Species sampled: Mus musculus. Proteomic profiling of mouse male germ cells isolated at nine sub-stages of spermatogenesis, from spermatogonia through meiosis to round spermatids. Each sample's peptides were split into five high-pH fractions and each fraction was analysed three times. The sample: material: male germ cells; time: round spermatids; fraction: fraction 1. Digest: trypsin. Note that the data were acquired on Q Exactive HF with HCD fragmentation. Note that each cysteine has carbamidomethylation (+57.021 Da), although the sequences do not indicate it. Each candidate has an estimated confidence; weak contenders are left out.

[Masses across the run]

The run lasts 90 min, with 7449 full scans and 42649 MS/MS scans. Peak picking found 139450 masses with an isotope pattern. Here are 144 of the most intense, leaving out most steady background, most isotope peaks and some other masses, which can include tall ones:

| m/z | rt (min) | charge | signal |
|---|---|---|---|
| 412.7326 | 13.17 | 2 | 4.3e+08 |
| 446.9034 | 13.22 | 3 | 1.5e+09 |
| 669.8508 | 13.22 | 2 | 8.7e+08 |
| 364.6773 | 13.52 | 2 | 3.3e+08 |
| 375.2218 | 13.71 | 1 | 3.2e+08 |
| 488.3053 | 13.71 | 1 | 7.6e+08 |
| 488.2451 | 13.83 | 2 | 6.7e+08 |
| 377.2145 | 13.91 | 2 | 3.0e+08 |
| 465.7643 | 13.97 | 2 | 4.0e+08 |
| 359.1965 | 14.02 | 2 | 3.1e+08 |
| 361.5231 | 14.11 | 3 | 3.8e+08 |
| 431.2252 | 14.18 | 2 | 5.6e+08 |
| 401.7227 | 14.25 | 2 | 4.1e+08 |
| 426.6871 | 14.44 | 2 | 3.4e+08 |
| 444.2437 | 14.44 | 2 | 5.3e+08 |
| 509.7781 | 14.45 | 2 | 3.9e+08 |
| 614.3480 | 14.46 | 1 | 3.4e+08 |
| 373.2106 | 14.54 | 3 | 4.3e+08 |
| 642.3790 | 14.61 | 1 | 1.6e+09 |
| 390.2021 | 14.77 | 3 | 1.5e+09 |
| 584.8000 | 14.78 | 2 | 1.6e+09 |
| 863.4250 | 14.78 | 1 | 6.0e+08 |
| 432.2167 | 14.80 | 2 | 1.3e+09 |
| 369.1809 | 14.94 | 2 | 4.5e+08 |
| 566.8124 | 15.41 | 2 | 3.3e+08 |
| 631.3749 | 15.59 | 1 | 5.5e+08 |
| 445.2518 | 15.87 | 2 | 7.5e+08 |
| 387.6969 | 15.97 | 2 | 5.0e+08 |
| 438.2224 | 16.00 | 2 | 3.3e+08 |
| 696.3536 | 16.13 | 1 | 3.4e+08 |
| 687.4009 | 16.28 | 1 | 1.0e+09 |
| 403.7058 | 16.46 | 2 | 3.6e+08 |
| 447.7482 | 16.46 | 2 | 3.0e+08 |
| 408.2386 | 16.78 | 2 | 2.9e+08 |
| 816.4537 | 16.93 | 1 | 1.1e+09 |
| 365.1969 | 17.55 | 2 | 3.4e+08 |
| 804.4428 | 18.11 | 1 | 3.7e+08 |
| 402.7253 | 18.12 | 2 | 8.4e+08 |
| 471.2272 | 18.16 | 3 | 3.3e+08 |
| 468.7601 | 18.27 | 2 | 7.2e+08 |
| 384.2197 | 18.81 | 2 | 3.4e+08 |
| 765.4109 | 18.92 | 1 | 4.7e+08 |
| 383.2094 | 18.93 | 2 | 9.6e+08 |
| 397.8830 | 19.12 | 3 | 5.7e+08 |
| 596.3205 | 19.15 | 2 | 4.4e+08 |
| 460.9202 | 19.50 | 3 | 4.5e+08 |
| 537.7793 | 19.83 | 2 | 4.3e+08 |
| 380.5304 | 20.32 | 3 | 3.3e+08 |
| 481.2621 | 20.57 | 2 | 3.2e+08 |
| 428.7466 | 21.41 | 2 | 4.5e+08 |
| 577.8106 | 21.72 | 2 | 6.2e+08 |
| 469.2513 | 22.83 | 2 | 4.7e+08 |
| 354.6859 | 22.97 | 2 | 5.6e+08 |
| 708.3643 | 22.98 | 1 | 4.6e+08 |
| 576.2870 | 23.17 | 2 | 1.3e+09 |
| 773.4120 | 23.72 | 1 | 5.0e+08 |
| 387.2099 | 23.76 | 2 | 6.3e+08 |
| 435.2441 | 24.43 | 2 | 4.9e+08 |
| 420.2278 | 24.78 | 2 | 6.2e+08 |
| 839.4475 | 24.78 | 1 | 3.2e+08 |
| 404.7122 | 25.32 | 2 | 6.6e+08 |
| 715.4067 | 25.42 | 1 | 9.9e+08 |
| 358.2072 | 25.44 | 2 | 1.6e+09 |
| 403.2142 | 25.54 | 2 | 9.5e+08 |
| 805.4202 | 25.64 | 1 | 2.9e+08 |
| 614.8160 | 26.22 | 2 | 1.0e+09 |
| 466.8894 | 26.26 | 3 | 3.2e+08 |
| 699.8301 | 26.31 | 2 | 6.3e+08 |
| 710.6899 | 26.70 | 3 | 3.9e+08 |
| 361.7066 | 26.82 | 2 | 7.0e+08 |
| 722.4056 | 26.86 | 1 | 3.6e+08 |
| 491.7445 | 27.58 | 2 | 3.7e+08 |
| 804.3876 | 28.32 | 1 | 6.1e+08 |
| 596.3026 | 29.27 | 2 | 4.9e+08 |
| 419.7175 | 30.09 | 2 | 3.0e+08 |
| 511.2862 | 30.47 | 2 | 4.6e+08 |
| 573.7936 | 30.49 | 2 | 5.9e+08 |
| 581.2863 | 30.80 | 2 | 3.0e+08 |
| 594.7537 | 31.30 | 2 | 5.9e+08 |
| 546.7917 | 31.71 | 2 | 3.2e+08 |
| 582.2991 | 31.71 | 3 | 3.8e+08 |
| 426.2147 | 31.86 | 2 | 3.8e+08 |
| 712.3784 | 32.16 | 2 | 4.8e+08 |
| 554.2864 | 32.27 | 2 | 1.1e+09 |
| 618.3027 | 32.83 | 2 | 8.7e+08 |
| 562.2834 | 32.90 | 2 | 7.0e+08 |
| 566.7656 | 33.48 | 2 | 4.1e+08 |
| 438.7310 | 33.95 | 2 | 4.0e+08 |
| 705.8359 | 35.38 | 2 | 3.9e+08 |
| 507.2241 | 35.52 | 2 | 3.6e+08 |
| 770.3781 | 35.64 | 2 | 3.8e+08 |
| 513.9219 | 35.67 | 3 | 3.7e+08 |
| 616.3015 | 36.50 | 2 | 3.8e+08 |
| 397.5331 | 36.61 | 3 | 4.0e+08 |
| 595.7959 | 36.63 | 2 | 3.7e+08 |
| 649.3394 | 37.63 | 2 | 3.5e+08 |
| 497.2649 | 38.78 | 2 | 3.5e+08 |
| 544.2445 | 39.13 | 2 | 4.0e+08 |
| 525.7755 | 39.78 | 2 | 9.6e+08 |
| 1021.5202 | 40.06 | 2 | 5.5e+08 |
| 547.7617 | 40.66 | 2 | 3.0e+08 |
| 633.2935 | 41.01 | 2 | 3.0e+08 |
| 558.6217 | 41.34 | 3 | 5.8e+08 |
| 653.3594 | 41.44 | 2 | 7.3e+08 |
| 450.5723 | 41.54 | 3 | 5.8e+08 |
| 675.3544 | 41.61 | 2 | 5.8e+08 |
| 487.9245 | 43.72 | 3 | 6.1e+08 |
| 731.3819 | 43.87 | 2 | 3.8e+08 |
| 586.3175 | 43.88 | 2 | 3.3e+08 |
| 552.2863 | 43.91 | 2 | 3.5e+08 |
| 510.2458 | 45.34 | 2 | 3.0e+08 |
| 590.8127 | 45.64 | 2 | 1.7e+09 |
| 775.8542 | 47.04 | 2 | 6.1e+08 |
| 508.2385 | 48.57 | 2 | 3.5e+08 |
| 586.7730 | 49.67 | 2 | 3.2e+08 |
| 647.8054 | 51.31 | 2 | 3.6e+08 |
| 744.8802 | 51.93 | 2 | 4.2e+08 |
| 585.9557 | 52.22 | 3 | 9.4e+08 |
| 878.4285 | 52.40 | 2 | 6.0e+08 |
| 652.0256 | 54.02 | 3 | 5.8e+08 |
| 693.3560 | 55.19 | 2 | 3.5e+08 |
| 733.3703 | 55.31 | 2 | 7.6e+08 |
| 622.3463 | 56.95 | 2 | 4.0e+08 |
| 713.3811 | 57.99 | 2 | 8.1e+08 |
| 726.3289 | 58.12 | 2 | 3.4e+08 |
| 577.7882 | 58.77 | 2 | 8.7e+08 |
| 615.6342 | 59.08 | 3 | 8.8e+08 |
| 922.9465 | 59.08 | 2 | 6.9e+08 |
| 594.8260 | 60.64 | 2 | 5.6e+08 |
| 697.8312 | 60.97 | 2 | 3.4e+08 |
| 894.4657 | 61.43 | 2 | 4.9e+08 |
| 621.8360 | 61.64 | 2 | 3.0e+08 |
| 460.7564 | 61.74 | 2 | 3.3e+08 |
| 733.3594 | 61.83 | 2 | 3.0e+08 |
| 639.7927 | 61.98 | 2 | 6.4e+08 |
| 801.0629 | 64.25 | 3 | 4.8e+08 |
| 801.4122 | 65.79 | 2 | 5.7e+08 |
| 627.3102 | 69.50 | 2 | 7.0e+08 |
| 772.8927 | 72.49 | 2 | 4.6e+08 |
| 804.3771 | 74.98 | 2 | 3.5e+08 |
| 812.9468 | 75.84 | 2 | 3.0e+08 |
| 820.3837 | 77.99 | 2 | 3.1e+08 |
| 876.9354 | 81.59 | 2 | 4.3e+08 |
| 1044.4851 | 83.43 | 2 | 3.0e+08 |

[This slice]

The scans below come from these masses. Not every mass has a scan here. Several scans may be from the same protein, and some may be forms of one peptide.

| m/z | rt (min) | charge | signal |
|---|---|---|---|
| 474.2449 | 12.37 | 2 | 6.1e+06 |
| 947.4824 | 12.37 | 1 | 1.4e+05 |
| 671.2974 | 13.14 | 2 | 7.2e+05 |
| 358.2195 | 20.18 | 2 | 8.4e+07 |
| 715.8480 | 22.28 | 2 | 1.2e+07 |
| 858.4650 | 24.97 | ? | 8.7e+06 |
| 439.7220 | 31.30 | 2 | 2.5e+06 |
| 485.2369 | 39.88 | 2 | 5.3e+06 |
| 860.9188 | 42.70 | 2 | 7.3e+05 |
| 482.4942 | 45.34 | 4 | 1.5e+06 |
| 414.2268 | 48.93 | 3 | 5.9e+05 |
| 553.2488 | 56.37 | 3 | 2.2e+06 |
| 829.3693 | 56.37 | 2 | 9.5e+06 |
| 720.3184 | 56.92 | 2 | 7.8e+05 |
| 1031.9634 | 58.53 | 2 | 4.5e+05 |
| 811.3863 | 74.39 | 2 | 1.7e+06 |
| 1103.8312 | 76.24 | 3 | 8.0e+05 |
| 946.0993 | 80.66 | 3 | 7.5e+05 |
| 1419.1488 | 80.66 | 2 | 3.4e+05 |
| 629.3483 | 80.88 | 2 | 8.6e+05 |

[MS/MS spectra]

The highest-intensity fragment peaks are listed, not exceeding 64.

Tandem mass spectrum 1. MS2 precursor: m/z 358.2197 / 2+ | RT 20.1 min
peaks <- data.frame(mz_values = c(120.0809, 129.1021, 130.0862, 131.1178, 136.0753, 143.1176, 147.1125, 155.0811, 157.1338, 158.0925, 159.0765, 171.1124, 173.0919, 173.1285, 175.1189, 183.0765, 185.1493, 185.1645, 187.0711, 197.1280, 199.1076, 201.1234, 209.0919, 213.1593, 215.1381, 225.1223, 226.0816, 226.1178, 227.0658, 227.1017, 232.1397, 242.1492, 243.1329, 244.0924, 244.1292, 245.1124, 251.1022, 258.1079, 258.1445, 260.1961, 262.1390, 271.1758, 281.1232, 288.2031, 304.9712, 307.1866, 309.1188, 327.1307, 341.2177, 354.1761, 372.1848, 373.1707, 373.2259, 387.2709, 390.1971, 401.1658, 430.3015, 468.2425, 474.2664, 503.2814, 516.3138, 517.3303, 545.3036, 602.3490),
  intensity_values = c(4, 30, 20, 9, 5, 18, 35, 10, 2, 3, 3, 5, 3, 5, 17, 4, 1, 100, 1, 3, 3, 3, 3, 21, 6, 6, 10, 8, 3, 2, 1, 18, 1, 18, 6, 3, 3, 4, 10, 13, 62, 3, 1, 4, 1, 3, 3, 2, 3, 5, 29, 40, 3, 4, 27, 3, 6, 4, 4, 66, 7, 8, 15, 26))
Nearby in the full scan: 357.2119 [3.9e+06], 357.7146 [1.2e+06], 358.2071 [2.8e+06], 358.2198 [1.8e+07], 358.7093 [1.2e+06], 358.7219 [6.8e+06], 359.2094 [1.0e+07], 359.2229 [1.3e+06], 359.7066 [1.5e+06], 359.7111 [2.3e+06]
Top candidate: LVVDAAK (confidence 30%); else VILDGAK (confidence 30%)
More than one sequence is compatible with the scan.
Annotated peaks (best match):
147.1125: y1 +K
503.2814: y5
602.3490: y6 +V
213.1593: b2 +LV
129.1021: y1-H2O
130.0862: y1-NH3
201.1234: y2-NH3
271.1758: y3-H2O
185.1645: a2
258.1079: int(DAA)

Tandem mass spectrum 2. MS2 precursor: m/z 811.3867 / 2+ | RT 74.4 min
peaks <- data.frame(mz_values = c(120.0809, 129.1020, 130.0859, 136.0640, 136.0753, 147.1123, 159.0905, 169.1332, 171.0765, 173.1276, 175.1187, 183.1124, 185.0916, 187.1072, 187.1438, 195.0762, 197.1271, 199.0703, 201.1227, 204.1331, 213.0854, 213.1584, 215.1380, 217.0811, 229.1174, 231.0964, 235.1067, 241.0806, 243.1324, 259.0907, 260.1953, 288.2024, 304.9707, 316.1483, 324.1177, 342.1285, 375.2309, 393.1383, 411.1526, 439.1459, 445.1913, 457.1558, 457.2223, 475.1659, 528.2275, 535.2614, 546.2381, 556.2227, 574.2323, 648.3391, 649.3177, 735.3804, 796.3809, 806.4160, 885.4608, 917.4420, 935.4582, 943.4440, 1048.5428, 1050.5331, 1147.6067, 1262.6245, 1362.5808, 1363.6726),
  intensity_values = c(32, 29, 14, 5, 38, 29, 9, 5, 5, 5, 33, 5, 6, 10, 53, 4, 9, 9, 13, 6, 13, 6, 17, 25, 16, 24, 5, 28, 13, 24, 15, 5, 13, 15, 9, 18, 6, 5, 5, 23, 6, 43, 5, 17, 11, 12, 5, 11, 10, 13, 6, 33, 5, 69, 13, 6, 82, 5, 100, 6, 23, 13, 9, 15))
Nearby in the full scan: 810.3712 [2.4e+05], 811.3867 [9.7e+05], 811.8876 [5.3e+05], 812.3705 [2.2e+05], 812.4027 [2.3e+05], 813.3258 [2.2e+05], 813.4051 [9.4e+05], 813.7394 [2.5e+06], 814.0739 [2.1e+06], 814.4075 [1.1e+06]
Top candidate: EETDVLEASLCSLR (confidence 99%)
Source protein: Rab GTPase-binding effector protein 2 (Rabep2, Q91WG2)
Annotated peaks:
175.1187: y1 +R
288.2024: y2 +L
375.2309: y3 +S
535.2614: y4 +C
648.3391: y5 +L
735.3804: y6 +S
806.4160: y7 +A
935.4582: y8 +E
1048.5428: y9 +L
1147.6067: y10 +V
1262.6245: y11 +D
1363.6726: y12 +T
259.0907: b2 +EE
475.1659: b4 +TD
574.2323: b5 +V
917.4420: y8-H2O
241.0806: b2-H2O
342.1285: b3-H2O
457.1558: b4-H2O
556.2227: b5-H2O
231.0964: a2
546.2381: a5
173.1276: int(SL-CO)
183.1124: int(SL-H2O)
199.0703: int(TD-H2O)
201.1227: int(SL)
213.1584: int(VL)
215.1380: int(LE-CO)
217.0811: int(TD)
243.1324: int(LE)
316.1483: int(TDV)
445.1913: int(ETDV)

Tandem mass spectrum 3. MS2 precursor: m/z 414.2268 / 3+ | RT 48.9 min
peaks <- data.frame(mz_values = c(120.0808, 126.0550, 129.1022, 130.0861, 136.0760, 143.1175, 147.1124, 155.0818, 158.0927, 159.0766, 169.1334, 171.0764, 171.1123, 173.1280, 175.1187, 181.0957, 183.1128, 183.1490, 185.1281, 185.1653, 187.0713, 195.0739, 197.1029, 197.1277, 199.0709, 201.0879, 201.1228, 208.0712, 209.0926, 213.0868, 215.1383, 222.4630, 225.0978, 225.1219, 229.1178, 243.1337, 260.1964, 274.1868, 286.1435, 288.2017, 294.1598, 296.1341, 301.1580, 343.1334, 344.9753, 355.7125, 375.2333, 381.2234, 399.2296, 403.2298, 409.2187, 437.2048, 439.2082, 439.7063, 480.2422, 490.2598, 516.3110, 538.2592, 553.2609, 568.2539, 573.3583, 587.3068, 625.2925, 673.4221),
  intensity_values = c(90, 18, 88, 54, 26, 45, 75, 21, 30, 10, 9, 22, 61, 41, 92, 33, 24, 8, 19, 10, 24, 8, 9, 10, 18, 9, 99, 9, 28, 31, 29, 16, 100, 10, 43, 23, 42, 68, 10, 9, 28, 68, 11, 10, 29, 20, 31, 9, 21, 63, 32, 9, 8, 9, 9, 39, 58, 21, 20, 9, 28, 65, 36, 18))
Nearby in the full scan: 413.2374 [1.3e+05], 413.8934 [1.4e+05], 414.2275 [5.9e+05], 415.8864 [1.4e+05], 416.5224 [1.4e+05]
Top candidate: SHAITDVLEVR picked at isotope +1 (confidence 99%)
Source protein: Dynein heavy chain domain-containing protein 1 (Dnhd1, D3Z2X2)
Annotated peaks:
175.1187: y1 +R
274.1868: y2 +V
403.2298: y3 +E
516.3110: y4 +L
225.0978: b2 +SH
296.1341: b3 +A
409.2187: b4 +I
625.2925: b6 +TD
158.0927: y1-NH3
197.1029: a2
381.2234: a4

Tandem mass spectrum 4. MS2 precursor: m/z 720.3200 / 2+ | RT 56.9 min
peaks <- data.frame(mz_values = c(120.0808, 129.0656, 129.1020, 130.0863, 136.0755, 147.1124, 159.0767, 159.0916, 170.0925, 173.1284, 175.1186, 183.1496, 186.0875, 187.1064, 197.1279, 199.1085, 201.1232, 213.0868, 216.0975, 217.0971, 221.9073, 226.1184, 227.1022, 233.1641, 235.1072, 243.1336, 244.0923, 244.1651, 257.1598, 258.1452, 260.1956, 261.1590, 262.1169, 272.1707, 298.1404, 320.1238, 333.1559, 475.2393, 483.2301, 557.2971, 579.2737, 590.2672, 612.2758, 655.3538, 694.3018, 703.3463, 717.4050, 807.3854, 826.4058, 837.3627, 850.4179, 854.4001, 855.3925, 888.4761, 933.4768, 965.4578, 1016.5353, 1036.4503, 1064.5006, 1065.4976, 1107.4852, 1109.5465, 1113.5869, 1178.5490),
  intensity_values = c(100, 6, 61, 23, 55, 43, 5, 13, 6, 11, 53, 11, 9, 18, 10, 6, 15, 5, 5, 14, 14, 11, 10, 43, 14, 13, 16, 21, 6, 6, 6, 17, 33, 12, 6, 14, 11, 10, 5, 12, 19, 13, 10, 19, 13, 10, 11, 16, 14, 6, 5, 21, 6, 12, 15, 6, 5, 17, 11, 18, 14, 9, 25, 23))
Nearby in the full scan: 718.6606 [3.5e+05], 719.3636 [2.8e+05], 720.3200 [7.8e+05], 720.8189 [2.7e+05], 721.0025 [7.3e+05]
Top candidate: FNAANDIDMICR (confidence 99%)
Source protein: Serine/threonine-protein phosphatase 4 catalytic subunit (Ppp4c, P97470)
Annotated peaks:
175.1186: y1 +R
579.2737: y4 +MIC
694.3018: y5 +D
807.3854: y6 +I
1036.4503: y8 +ND
1107.4852: y9 +A
262.1169: b2 +FN
333.1559: b3 +A
120.0808: immonium F

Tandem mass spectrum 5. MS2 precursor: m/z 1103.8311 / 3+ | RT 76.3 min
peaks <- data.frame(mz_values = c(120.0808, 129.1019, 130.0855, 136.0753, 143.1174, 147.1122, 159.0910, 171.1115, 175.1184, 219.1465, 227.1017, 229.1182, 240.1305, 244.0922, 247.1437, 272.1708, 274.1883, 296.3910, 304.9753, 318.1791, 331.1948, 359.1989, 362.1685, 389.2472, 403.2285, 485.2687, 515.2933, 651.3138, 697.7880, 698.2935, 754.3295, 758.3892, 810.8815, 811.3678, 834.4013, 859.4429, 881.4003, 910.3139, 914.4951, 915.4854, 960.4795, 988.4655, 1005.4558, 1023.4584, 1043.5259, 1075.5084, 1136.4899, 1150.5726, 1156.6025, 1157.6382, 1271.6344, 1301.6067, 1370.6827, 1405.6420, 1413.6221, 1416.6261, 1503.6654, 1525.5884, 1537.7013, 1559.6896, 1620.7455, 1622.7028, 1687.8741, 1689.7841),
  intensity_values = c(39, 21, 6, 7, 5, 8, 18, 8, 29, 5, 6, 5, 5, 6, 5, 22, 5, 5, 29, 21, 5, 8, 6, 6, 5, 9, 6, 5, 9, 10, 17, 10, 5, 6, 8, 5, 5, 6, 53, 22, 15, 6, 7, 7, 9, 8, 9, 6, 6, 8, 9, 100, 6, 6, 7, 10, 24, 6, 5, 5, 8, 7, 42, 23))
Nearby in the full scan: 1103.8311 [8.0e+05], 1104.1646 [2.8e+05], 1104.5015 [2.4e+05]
Top candidate: KQEVPHDGPMCDLLWSDPEDTTGWGVSPR (confidence 99%)
Source protein: Serine/threonine-protein phosphatase 4 catalytic subunit (Ppp4c, P97470)
Annotated peaks:
175.1184: y1 +R
272.1708: y2 +P
359.1989: y3 +S
515.2933: y5 +GV
758.3892: y7 +GW
859.4429: y8 +T
960.4795: y9 +T
1075.5084: y10 +D
1301.6067: y12 +PE
651.3138: y12++
1416.6261: y13 +D
1503.6654: y14 +S
1689.7841: y15 +W
485.2687: b4
834.4013: b7 +PHD
988.4655: b9 +GP
697.7880: b12++ +MCD
754.3295: b13++ +L
1620.7455: b14 +L
810.8815: b14++
240.1305: b2-NH3
120.0808: b2-H2O++
1559.6896: b28-NH3++
227.1017: int(PE)
229.1182: int(EV)
159.0910: immonium W
698.2935: b12++ M+1

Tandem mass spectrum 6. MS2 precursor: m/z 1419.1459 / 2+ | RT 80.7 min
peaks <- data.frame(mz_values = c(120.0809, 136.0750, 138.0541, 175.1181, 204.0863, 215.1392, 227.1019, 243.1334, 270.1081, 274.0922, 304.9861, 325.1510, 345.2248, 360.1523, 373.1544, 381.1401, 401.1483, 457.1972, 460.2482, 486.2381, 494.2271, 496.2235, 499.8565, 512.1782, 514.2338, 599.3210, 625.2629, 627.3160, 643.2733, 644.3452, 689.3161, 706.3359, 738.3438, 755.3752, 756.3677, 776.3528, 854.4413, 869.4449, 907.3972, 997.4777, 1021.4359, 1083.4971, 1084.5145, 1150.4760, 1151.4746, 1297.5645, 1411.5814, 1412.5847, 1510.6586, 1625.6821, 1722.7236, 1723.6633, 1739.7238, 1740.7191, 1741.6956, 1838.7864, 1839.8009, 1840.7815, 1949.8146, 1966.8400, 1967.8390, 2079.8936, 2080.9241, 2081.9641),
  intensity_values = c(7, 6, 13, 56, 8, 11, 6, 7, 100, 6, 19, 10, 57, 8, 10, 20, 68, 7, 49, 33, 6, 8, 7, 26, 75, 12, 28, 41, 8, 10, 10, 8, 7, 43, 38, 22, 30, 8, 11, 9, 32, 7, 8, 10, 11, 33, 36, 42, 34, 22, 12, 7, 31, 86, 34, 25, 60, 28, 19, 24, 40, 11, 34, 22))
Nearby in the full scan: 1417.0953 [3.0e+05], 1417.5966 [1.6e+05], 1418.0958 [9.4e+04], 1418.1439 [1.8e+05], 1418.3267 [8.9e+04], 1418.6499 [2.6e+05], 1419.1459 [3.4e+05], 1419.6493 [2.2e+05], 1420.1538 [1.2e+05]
Top candidate: IEPGDMLLQVNDVNFENMSNDDAVR picked at isotope +2 (confidence 65%); else IEPGDMLLQVN[Deamidated]DVNFENMSNDDAVR picked at isotope +1 (confidence 20%); else IEPGDMLLQ[Deamidated]VNDVNFENMSNDDAVR picked at isotope +1 (confidence 10%)
Either deamidation, or the instrument picked a heavier isotope.
Source protein: Segment polarity protein dishevelled homolog DVL-1 (Dvl1, P51141)
Annotated peaks (best match):
175.1181: y1 +R
345.2248: y3 +AV
460.2482: y4 +D
689.3161: y6 +ND
776.3528: y7 +S
907.3972: y8 +M
1021.4359: y9 +N
1150.4760: y10 +E
1297.5645: y11 +F
1411.5814: y12 +N
1510.6586: y13 +V
1625.6821: y14 +D
1739.7238: y15 +N
1838.7864: y16 +V
1966.8400: y17 +Q
243.1334: b2 +IE
643.2733: b6
756.3677: b7 +L
869.4449: b8 +L
1722.7236: y15-NH3
1949.8146: y17-NH3
494.2271: b5-H2O
625.2629: b6-H2O
738.3438: b7-H2O
215.1392: a2
270.1081: int(PGD)
401.1483: int(PGDM)
514.2338: int(PGDML)
627.3160: int(PGDMLL)
120.0809: immonium F
1151.4746: y10 M+1
1412.5847: y12 M+1
1740.7191: y15 M+1
1839.8009: y16 M+1
1967.8390: y17 M+1

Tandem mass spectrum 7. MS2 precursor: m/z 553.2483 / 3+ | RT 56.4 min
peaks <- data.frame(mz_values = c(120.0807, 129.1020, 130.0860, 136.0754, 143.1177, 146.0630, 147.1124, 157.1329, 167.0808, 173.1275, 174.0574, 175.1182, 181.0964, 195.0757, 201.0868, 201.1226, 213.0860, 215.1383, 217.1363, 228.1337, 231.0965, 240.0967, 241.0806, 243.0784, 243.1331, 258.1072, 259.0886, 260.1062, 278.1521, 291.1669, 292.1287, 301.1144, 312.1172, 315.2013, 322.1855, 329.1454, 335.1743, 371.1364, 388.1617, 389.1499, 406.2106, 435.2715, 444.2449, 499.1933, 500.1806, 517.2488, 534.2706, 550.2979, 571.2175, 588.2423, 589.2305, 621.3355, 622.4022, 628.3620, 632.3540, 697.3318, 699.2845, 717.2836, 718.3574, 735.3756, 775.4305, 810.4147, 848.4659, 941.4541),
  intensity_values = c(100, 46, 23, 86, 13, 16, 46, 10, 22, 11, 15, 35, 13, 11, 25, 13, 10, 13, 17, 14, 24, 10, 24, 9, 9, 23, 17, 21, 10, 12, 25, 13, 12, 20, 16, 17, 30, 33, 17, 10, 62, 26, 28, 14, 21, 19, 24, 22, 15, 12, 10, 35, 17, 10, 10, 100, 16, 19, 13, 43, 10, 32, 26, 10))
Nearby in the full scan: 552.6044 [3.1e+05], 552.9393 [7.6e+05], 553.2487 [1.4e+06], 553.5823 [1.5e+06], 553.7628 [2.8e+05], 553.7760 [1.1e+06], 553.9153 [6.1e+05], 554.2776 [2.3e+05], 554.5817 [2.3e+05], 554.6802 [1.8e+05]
Top candidate: QMQEAEMIYQAGMK (confidence 99%)
Source protein: Protein sel-1 homolog 1 (Sel1l, Q9Z2G6)
Annotated peaks:
147.1124: y1 +K
278.1521: y2 +M
335.1743: y3 +G
406.2106: y4 +A
534.2706: y5 +Q
697.3318: y6 +Y
810.4147: y7 +I
941.4541: y8 +M
260.1062: b2 +QM
388.1617: b3 +Q
588.2423: b5 +EA
717.2836: b6 +E
129.1020: y1-H2O
130.0860: y1-NH3
243.0784: b2-NH3
371.1364: b3-NH3
499.1933: b4-H2O
500.1806: b4-NH3
571.2175: b5-NH3
201.0868: int(EA)
240.0967: int(QE-H2O)
258.1072: int(QE)
292.1287: int(YQ)
329.1454: int(QEA)
389.1499: int(MQE)
136.0754: immonium Y

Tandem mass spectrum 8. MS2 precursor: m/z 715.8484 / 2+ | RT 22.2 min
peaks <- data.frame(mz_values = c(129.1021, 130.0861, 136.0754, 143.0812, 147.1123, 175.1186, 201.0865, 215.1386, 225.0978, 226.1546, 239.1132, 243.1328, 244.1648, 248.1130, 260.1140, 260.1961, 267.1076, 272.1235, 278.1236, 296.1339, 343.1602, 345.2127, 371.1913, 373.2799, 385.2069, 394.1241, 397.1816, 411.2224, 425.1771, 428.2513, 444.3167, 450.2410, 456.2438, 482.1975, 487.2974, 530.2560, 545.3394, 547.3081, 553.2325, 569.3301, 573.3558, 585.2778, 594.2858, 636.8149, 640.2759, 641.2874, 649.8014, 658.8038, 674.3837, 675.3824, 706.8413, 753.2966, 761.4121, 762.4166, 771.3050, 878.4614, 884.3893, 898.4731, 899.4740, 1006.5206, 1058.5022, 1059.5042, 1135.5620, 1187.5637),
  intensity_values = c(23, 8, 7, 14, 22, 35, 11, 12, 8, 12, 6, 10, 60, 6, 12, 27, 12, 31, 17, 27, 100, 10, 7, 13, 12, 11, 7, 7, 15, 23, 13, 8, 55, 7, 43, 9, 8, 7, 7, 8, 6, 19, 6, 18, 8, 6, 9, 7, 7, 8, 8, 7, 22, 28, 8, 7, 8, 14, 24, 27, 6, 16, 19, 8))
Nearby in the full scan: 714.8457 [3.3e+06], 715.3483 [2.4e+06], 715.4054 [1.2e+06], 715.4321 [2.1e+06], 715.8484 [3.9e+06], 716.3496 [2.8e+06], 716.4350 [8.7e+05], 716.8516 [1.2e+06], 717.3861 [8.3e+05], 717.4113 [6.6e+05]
Top candidate: ASHEGASMITTTPK (confidence 99%)
Source protein: Dynein regulatory complex protein 9 (Iqcg, Q80W32)
Annotated peaks:
147.1123: y1 +K
244.1648: y2 +P
345.2127: y3 +T
547.3081: y5 +TT
878.4614: y8 +SMI
1006.5206: y10 +GA
1135.5620: y11 +E
636.8149: y12++ +H
296.1339: b3 +ASH
425.1771: b4 +E
482.1975: b5 +G
553.2325: b6 +A
771.3050: b8 +SM
884.3893: b9 +I
129.1021: y1-H2O
130.0861: y1-NH3
226.1546: y2-H2O
428.2513: y4-H2O
278.1236: b3-H2O
753.2966: b8-H2O
397.1816: a4
706.8413: precursor-H2O++

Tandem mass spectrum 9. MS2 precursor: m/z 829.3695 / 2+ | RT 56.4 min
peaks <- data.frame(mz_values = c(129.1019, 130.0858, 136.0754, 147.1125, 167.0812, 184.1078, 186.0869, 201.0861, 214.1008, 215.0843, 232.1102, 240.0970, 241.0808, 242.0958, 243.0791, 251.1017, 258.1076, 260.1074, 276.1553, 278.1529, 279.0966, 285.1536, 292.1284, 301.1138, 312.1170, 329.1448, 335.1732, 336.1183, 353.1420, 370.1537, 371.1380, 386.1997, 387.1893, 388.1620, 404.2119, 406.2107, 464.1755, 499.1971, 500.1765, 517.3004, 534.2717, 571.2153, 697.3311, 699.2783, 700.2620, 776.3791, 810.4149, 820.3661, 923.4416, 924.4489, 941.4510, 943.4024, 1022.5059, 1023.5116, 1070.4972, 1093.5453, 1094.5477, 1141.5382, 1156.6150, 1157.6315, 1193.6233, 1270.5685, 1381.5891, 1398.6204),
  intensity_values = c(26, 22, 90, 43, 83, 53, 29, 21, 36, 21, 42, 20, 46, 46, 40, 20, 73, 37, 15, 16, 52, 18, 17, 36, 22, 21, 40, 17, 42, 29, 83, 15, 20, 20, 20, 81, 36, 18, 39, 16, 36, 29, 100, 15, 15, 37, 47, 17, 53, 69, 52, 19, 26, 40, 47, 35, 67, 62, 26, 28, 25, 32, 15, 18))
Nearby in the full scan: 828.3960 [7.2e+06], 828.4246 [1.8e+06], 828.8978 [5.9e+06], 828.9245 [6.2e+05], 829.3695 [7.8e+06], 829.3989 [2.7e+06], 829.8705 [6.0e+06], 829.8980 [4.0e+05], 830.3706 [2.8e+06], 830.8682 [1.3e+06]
The same neutral mass as scan 7, at another charge and at about the same time. Shared peaks include that scan's y1, y2, y3, y4, y5, y6, y7 and y8.
Top candidate: QMQEAEMIYQAGMK (confidence 99%)
Source protein: Protein sel-1 homolog 1 (Sel1l, Q9Z2G6)
Annotated peaks:
147.1125: y1 +K
278.1529: y2 +M
335.1732: y3 +G
406.2107: y4 +A
534.2717: y5 +Q
697.3311: y6 +Y
810.4149: y7 +I
941.4510: y8 +M
1070.4972: y9 +E
1141.5382: y10 +A
1270.5685: y11 +E
1398.6204: y12 +Q
260.1074: b2 +QM
388.1620: b3 +Q
129.1019: y1-H2O
130.0858: y1-NH3
1381.5891: y12-NH3
242.0958: b2-H2O
243.0791: b2-NH3
370.1537: b3-H2O
371.1380: b3-NH3
499.1971: b4-H2O
500.1765: b4-NH3
571.2153: b5-NH3
699.2783: b6-H2O
700.2620: b6-NH3
943.4024: b8-H2O
232.1102: a2
820.3661: precursor-H2O++
201.0861: int(EA)
240.0970: int(QE-H2O)
258.1076: int(QE)
292.1284: int(YQ)
329.1448: int(QEA)
136.0754: immonium Y
Likely interfering peptide: YDGQVAVFGSDLQEK, charge 2, m/z 828.40; its peaks: y2 276.1553, b2 279.0966, b3 336.1183, y3 404.2119, b4 464.1755, y7 776.3791, y8 923.4416, y9 1022.5059, y10 1093.5453

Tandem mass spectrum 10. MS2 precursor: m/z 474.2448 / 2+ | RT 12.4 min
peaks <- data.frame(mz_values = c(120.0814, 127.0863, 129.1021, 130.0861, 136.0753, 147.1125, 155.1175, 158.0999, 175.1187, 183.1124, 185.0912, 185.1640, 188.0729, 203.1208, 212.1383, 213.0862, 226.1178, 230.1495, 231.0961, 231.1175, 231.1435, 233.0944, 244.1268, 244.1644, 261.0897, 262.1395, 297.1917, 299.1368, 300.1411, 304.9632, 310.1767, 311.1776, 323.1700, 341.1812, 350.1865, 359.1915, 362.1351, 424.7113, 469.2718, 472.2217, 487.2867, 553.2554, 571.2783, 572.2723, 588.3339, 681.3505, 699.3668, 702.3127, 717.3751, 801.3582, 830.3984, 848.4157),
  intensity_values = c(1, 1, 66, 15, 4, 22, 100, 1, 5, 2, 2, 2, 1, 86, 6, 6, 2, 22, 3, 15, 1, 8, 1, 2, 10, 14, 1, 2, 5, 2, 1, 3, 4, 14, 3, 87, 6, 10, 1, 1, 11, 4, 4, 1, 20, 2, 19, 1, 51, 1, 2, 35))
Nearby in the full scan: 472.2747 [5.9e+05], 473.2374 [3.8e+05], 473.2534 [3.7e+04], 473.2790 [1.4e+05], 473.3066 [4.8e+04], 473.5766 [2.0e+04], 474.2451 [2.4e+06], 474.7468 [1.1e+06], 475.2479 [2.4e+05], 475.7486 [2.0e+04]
Top candidate: VMETKPDK (confidence 99%)
Source protein: Ubiquitin recognition factor in ER-associated degradation protein 1 (Ufd1, P70362)
Annotated peaks:
147.1125: y1 +K
262.1395: y2 +D
359.1915: y3 +P
487.2867: y4 +K
588.3339: y5 +T
717.3751: y6 +E
848.4157: y7 +M
424.7113: y7++
231.1175: b2 +VM
129.1021: y1-H2O
130.0861: y1-NH3
244.1268: y2-H2O
341.1812: y3-H2O
469.2718: y4-H2O
699.3668: y6-H2O
350.1865: y6-H2O++
830.3984: y7-H2O
572.2723: b5-NH3
203.1208: a2
185.0912: int(PD-CO)
212.1383: int(TK-H2O)
213.0862: int(PD)
230.1495: int(TK)
231.0961: int(ET)
233.0944: int(ME-CO)
261.0897: int(ME)
362.1351: int(MET)

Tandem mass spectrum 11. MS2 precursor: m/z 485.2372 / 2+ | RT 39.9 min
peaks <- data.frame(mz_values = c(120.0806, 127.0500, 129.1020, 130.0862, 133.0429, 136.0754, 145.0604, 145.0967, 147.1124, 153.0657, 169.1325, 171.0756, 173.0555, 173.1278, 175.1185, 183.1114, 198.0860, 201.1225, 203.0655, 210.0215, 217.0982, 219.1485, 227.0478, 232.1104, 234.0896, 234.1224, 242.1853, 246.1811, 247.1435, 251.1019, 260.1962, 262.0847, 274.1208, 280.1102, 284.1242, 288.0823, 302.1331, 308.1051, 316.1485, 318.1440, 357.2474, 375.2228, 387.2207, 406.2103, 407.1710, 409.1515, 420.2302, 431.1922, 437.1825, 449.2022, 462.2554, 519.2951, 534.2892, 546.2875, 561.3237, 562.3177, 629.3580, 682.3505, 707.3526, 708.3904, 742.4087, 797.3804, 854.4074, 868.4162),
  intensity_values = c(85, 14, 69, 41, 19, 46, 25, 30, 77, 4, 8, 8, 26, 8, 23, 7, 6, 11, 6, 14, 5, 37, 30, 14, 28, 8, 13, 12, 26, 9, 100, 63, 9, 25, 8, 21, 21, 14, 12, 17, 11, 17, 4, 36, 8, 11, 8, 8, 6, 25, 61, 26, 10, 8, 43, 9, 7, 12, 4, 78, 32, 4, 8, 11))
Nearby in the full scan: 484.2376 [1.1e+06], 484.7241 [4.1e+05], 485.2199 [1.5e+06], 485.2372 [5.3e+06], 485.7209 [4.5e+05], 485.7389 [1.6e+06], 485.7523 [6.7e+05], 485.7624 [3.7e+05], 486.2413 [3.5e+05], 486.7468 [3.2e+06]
Top candidate: TCFVSDLK (confidence 99%)
Source protein: Actin-related protein 10 (Actr10, Q9QZB7)
Annotated peaks:
147.1124: y1 +K
260.1962: y2 +L
375.2228: y3 +D
462.2554: y4 +S
561.3237: y5 +V
708.3904: y6 +F
868.4162: y7 +C
262.0847: b2 +TC
409.1515: b3 +F
129.1020: y1-H2O
130.0862: y1-NH3
242.1853: y2-H2O
234.0896: a2
203.0655: int(SD)
219.1485: int(FV-CO)
247.1435: int(FV)
280.1102: int(CF-CO)
284.1242: int(VSD-H2O)
302.1331: int(VSD)
308.1051: int(CF)
316.1485: int(SDL)
407.1710: int(CFV)
449.2022: int(FVSD)
120.0806: immonium F
133.0429: immonium C(cam)

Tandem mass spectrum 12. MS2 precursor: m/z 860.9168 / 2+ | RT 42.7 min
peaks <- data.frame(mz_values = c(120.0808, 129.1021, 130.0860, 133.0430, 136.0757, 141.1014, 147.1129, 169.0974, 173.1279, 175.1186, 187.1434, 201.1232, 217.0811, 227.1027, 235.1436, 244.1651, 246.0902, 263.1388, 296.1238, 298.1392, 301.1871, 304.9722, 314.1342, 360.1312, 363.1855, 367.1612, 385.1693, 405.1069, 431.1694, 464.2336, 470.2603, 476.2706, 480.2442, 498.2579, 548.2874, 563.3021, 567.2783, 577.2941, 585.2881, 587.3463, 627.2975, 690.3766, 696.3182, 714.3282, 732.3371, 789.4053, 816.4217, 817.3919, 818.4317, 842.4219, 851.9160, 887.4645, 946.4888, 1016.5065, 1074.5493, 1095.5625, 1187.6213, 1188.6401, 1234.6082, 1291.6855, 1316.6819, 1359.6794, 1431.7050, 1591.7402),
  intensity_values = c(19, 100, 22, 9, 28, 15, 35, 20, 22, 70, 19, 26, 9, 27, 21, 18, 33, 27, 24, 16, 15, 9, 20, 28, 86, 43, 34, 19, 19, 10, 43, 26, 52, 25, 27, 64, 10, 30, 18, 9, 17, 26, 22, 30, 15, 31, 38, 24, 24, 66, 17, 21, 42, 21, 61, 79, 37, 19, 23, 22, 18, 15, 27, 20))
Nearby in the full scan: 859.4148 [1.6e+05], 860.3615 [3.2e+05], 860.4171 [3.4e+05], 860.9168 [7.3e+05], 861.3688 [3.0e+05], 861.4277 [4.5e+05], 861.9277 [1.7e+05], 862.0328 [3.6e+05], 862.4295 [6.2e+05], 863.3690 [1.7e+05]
Top candidate: KCDELQQQLSSVER picked at isotope +1 (confidence 99%)
Source protein: Testis-expressed protein 9 (Tex9, Q9D845)
Annotated peaks:
175.1186: y1 +R
577.2941: y5
690.3766: y6 +L
818.4317: y7 +Q
946.4888: y8 +Q
1074.5493: y9 +Q
1187.6213: y10 +L
1316.6819: y11 +E
1431.7050: y12 +D
1591.7402: y13 +C
851.9160: precursor-NH3++
405.1069: int(CDE)
133.0430: immonium C(cam)

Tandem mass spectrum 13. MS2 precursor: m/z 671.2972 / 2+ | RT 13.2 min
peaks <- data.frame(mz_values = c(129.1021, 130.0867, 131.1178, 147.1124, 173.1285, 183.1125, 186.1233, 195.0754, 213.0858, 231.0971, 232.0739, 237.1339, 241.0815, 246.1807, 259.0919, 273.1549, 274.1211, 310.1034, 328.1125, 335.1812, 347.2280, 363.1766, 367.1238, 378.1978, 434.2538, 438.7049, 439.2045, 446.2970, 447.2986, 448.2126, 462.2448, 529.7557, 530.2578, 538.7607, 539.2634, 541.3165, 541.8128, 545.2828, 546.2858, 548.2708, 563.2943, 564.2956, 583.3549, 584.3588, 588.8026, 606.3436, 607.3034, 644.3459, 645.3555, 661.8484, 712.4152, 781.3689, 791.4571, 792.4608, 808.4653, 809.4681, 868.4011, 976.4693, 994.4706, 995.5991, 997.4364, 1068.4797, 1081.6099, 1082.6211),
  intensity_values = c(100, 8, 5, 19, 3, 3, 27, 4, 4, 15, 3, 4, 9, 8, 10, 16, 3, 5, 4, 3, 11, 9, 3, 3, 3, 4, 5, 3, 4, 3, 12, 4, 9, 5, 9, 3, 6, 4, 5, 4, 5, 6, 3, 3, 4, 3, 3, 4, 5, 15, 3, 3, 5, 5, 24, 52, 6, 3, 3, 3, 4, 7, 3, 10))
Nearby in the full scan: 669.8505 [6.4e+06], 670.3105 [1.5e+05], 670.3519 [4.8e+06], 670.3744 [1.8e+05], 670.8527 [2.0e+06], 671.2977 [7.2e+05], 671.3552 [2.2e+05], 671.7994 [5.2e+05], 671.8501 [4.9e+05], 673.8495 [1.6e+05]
Top candidate: ICAESSSTQSSGK (confidence 90%)
Source protein: tRNA (cytosine(38)-C(5))-methyltransferase (Trdmt1, O55055)
Annotated peaks:
147.1124: y1 +K
378.1978: y4 +SSG
607.3034: y6 +TQ
781.3689: y8 +SS
868.4011: y9 +S
997.4364: y10 +E
1068.4797: y11 +A
274.1211: b2 +IC
129.1021: y1-H2O
130.0867: y1-NH3
186.1233: y2-H2O
273.1549: y3-H2O
Likely interfering peptide: EESGKPGAHVTVK, charge 2, m/z 669.85; its peaks: y2 246.1807, b2 259.0919, y3 347.2280, y4 446.2970, y5 583.3549, y8 808.4653

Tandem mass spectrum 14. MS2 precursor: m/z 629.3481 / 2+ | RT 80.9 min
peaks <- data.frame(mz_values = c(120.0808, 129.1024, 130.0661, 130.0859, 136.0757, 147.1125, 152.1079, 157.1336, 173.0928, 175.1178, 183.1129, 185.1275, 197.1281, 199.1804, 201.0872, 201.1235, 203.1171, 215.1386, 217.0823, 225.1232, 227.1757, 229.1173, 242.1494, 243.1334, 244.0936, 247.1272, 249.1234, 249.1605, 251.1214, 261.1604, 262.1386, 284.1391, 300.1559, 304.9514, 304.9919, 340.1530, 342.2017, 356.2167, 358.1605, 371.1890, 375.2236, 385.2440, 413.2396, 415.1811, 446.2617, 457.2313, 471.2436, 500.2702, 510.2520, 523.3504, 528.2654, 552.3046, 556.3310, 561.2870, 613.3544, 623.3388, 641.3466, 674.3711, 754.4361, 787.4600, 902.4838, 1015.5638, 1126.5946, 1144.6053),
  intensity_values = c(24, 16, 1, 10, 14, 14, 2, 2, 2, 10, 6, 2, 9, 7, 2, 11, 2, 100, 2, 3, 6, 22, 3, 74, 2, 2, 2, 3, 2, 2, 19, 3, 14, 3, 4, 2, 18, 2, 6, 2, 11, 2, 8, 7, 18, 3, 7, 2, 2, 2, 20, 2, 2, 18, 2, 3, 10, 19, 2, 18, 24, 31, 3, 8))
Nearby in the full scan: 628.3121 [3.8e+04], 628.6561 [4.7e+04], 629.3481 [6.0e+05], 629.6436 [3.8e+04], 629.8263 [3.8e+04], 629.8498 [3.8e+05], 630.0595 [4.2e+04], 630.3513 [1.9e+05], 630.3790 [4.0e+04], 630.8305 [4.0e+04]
Top candidate: LELDLLDAIDK (confidence 99%)
Source protein: Dynein heavy chain domain-containing protein 1 (Dnhd1, D3Z2X2)
Annotated peaks:
147.1125: y1 +K
262.1386: y2 +D
375.2236: y3 +I
446.2617: y4 +A
561.2870: y5 +D
674.3711: y6 +L
787.4600: y7 +L
902.4838: y8 +D
1015.5638: y9 +L
1144.6053: y10 +E
243.1334: b2 +LE
356.2167: b3 +L
471.2436: b4 +D
129.1024: y1-H2O
130.0859: y1-NH3
1126.5946: y10-H2O
225.1232: b2-H2O
215.1386: a2
157.1336: int(AI-CO)
185.1275: int(AI)
199.1804: int(LL-CO)
201.1235: int(LD-CO)
227.1757: int(LL)
229.1173: int(LD)
300.1559: int(LDA)
342.2017: int(LDL)
358.1605: int(ELD)
413.2396: int(LLDA)
415.1811: int(DAID)
457.2313: int(DLLD)

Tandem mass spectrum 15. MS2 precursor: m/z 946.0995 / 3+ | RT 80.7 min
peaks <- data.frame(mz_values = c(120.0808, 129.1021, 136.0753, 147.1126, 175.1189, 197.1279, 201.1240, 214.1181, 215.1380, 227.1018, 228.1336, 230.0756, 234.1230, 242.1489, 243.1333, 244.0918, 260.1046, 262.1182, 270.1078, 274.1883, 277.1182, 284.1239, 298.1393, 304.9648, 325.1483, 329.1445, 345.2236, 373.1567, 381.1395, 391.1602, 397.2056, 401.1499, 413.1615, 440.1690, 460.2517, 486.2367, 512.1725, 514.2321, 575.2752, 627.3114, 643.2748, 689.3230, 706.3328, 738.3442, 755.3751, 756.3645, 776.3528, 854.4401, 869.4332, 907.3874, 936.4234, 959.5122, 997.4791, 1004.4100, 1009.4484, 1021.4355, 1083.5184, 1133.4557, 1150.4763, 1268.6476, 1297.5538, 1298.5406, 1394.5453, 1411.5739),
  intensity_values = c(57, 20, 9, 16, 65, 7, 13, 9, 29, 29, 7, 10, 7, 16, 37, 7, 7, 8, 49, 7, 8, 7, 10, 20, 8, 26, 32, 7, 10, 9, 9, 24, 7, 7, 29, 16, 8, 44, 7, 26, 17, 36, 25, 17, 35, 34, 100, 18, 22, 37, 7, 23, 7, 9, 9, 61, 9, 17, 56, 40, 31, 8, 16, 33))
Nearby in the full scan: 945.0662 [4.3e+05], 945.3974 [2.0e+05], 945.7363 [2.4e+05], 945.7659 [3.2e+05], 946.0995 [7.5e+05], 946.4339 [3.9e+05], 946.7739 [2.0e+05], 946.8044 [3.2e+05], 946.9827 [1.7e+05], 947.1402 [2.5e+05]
Top candidate: IEPGDMLLQVNDVNFENMSNDDAVR picked at isotope +1 (confidence 98%)
Source protein: Segment polarity protein dishevelled homolog DVL-1 (Dvl1, P51141)
Annotated peaks:
175.1189: y1 +R
274.1883: y2 +V
345.2236: y3 +A
460.2517: y4 +D
575.2752: y5 +D
689.3230: y6 +N
776.3528: y7 +S
907.3874: y8 +M
1021.4355: y9 +N
1150.4763: y10 +E
1297.5538: y11 +F
1411.5739: y12 +N
243.1333: b2 +IE
397.2056: b4 +PG
643.2748: b6 +DM
756.3645: b7 +L
869.4332: b8 +L
1004.4100: y9-NH3
1133.4557: y10-NH3
1394.5453: y12-NH3
738.3442: b7-H2O
215.1380: a2
214.1181: int(VN)
227.1018: int(EP)
228.1336: int(QV)
230.0756: int(ND)
234.1230: int(NF-CO)
242.1489: int(LQ)
244.0918: int(EN)
262.1182: int(NF)
270.1078: int(PGD)
277.1182: int(FE)
284.1239: int(EPG)
329.1445: int(VND)
391.1602: int(NFE)
401.1499: int(PGDM)
514.2321: int(PGDML)
120.0808: immonium F

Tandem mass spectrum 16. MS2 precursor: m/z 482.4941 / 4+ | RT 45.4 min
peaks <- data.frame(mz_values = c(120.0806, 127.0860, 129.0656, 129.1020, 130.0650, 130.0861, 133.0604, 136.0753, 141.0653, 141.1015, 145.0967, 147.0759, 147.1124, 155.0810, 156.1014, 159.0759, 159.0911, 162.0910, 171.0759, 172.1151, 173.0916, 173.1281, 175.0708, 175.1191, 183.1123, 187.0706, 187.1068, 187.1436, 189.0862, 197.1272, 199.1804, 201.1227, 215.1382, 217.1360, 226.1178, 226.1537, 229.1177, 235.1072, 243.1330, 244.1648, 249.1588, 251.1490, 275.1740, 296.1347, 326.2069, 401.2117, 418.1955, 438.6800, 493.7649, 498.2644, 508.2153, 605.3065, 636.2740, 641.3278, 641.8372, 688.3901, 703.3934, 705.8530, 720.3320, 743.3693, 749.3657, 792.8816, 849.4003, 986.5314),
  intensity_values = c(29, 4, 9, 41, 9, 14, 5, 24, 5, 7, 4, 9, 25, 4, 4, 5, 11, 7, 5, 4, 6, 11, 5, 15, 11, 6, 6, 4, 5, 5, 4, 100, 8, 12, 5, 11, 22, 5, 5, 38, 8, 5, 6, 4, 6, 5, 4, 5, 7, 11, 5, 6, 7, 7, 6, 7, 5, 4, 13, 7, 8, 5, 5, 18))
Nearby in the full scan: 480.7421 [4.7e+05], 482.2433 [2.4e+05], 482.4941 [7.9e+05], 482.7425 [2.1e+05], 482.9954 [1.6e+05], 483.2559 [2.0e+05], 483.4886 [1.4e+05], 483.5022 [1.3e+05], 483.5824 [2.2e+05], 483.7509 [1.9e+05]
Top candidate: DLLSSEGTHPWTETKPK picked at isotope +1 (confidence 99%)
Source protein: Testis-expressed protein 9 (Tex9, Q9D845)
Annotated peaks:
147.1124: y1 +K
244.1648: y2 +P
703.3934: y6
986.5314: y8 +PW
493.7649: y8++
641.3278: y11++ +GTH
705.8530: y12++ +E
749.3657: y13++ +S
792.8816: y14++ +S
229.1177: b2 +DL
129.1020: y1-H2O
130.0861: y1-NH3
226.1537: y2-H2O
201.1227: a2
141.0653: int(GT-H2O)
147.0759: int(SS-CO)
159.0759: int(GT)
175.0708: int(SS)
187.0706: int(EG)
296.1347: int(GTH)
743.3693: int(PWTETK)
159.0911: immonium W

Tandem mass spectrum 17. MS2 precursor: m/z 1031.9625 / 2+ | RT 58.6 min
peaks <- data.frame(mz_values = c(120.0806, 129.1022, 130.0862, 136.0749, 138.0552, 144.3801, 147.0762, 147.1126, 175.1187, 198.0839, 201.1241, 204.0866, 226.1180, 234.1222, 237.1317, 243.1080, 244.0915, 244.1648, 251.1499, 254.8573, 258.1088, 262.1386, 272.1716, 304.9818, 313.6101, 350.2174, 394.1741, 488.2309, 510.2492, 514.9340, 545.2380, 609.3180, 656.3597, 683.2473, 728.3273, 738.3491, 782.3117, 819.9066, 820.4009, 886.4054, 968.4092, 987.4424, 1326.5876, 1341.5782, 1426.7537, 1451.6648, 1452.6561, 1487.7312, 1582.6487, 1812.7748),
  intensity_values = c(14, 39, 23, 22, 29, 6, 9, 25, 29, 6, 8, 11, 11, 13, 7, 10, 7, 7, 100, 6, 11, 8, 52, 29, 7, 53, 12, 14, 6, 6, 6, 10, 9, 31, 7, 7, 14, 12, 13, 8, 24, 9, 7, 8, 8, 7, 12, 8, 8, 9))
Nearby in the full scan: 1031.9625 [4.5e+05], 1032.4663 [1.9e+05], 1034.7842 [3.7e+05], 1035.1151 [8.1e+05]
Top candidate: LHVMQEELDSVVCECSK (confidence 99%)
Source protein: Testis-expressed protein 9 (Tex9, Q9D845)
Annotated peaks:
147.1126: y1 +K
394.1741: y3 +CS
683.2473: y5 +CE
782.3117: y6 +V
968.4092: y8 +SV
1582.6487: y13
1812.7748: y15 +VM
251.1499: b2 +LH
350.2174: b3 +V
609.3180: b5 +MQ
738.3491: b6 +E
129.1022: y1-H2O
130.0862: y1-NH3

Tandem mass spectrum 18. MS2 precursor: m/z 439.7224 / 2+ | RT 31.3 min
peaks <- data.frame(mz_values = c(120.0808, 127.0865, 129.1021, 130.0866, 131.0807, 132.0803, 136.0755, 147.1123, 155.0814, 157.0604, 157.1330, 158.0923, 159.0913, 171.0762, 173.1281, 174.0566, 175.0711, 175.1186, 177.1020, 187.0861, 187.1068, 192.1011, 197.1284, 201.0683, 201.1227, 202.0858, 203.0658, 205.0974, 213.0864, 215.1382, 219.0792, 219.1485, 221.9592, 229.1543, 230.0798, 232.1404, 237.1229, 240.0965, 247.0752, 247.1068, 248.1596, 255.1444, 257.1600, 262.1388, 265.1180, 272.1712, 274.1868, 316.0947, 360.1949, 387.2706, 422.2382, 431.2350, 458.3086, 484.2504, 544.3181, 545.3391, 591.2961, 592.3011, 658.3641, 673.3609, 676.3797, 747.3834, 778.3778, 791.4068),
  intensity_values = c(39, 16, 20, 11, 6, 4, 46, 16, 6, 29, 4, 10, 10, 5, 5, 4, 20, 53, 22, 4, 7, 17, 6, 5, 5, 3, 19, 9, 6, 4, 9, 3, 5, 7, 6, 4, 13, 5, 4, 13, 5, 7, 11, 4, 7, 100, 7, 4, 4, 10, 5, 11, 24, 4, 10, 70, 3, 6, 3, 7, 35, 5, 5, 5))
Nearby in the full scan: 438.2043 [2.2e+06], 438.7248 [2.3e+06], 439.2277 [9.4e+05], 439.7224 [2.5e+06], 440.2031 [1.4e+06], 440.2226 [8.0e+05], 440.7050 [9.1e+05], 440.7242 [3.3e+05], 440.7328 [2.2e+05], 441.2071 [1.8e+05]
Top candidate: SDMSAIVR (confidence 99%)
Source protein: Segment polarity protein dishevelled homolog DVL-1 (Dvl1, P51141)
Annotated peaks:
175.1186: y1 +R
274.1868: y2 +V
387.2706: y3 +I
458.3086: y4 +A
545.3391: y5 +S
676.3797: y6 +M
791.4068: y7 +D
203.0658: b2 +SD
158.0923: y1-NH3
257.1600: y2-NH3
658.3641: y6-H2O
316.0947: b3-H2O
175.0711: a2

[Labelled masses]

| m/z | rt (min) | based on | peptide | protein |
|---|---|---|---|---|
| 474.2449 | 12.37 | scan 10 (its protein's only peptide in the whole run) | VMETKPDK | Ufd1 (rests on one peptide) |
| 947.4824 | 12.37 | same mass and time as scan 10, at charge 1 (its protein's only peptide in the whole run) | VMETKPDK | Ufd1 (rests on one peptide) |
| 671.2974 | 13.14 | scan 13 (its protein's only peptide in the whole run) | ICAESSSTQSSGK | Trdmt1 (rests on one peptide) |
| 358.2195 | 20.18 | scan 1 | LVVDAAK (only a guess) | - |
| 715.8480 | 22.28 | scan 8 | ASHEGASMITTTPK | Iqcg |
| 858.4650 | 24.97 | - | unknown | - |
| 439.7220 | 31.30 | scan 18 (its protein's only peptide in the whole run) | SDMSAIVR | Dvl1 (rests on one peptide) |
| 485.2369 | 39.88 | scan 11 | TCFVSDLK | Actr10 |
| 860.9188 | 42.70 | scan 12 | KCDELQQQLSSVER picked at isotope +1 | Tex9 |
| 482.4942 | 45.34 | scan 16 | DLLSSEGTHPWTETKPK picked at isotope +1 | Tex9 |
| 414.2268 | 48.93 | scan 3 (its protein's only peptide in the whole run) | SHAITDVLEVR picked at isotope +1 | Dnhd1 (rests on one peptide) |
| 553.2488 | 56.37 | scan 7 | QMQEAEMIYQAGMK | Sel1l |
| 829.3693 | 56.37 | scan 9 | QMQEAEMIYQAGMK | Sel1l |
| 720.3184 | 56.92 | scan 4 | FNAANDIDMICR | Ppp4c |
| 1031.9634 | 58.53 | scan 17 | LHVMQEELDSVVCECSK | Tex9 |
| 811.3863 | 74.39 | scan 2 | EETDVLEASLCSLR | Rabep2 |
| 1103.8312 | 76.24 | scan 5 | KQEVPHDGPMCDLLWSDPEDTTGWGVSPR | Ppp4c |
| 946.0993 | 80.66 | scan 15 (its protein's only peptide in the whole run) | IEPGDMLLQVNDVNFENMSNDDAVR picked at isotope +1 | Dvl1 (rests on one peptide) |
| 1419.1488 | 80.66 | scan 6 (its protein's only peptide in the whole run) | IEPGDMLLQVNDVNFENMSNDDAVR picked at isotope +2 (uncertain) | Dvl1 (rests on one peptide) |
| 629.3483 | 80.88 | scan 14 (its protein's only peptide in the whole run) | LELDLLDAIDK | Dnhd1 (rests on one peptide) |

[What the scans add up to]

- Scans 3 and 14: 2 peptides of Dynein heavy chain domain-containing protein 1 (Dnhd1, D3Z2X2). These scans cover residues 167-177 and 689-699 of its 4749 residues.
- Scans 4 and 5: 2 peptides of Serine/threonine-protein phosphatase 4 catalytic subunit (Ppp4c, P97470). These scans cover residues 183-211 and 225-236 of its 307 residues.
- Scans 6, 15 and 18: 2 peptides of Segment polarity protein dishevelled homolog DVL-1 (Dvl1, P51141). These scans cover residues 295-319 and 413-420 of its 695 residues.
- Scans 12, 16 and 17: 3 peptides of Testis-expressed protein 9 (Tex9, Q9D845). These scans cover residues 85-101, 197-213 and 259-272 of its 387 residues.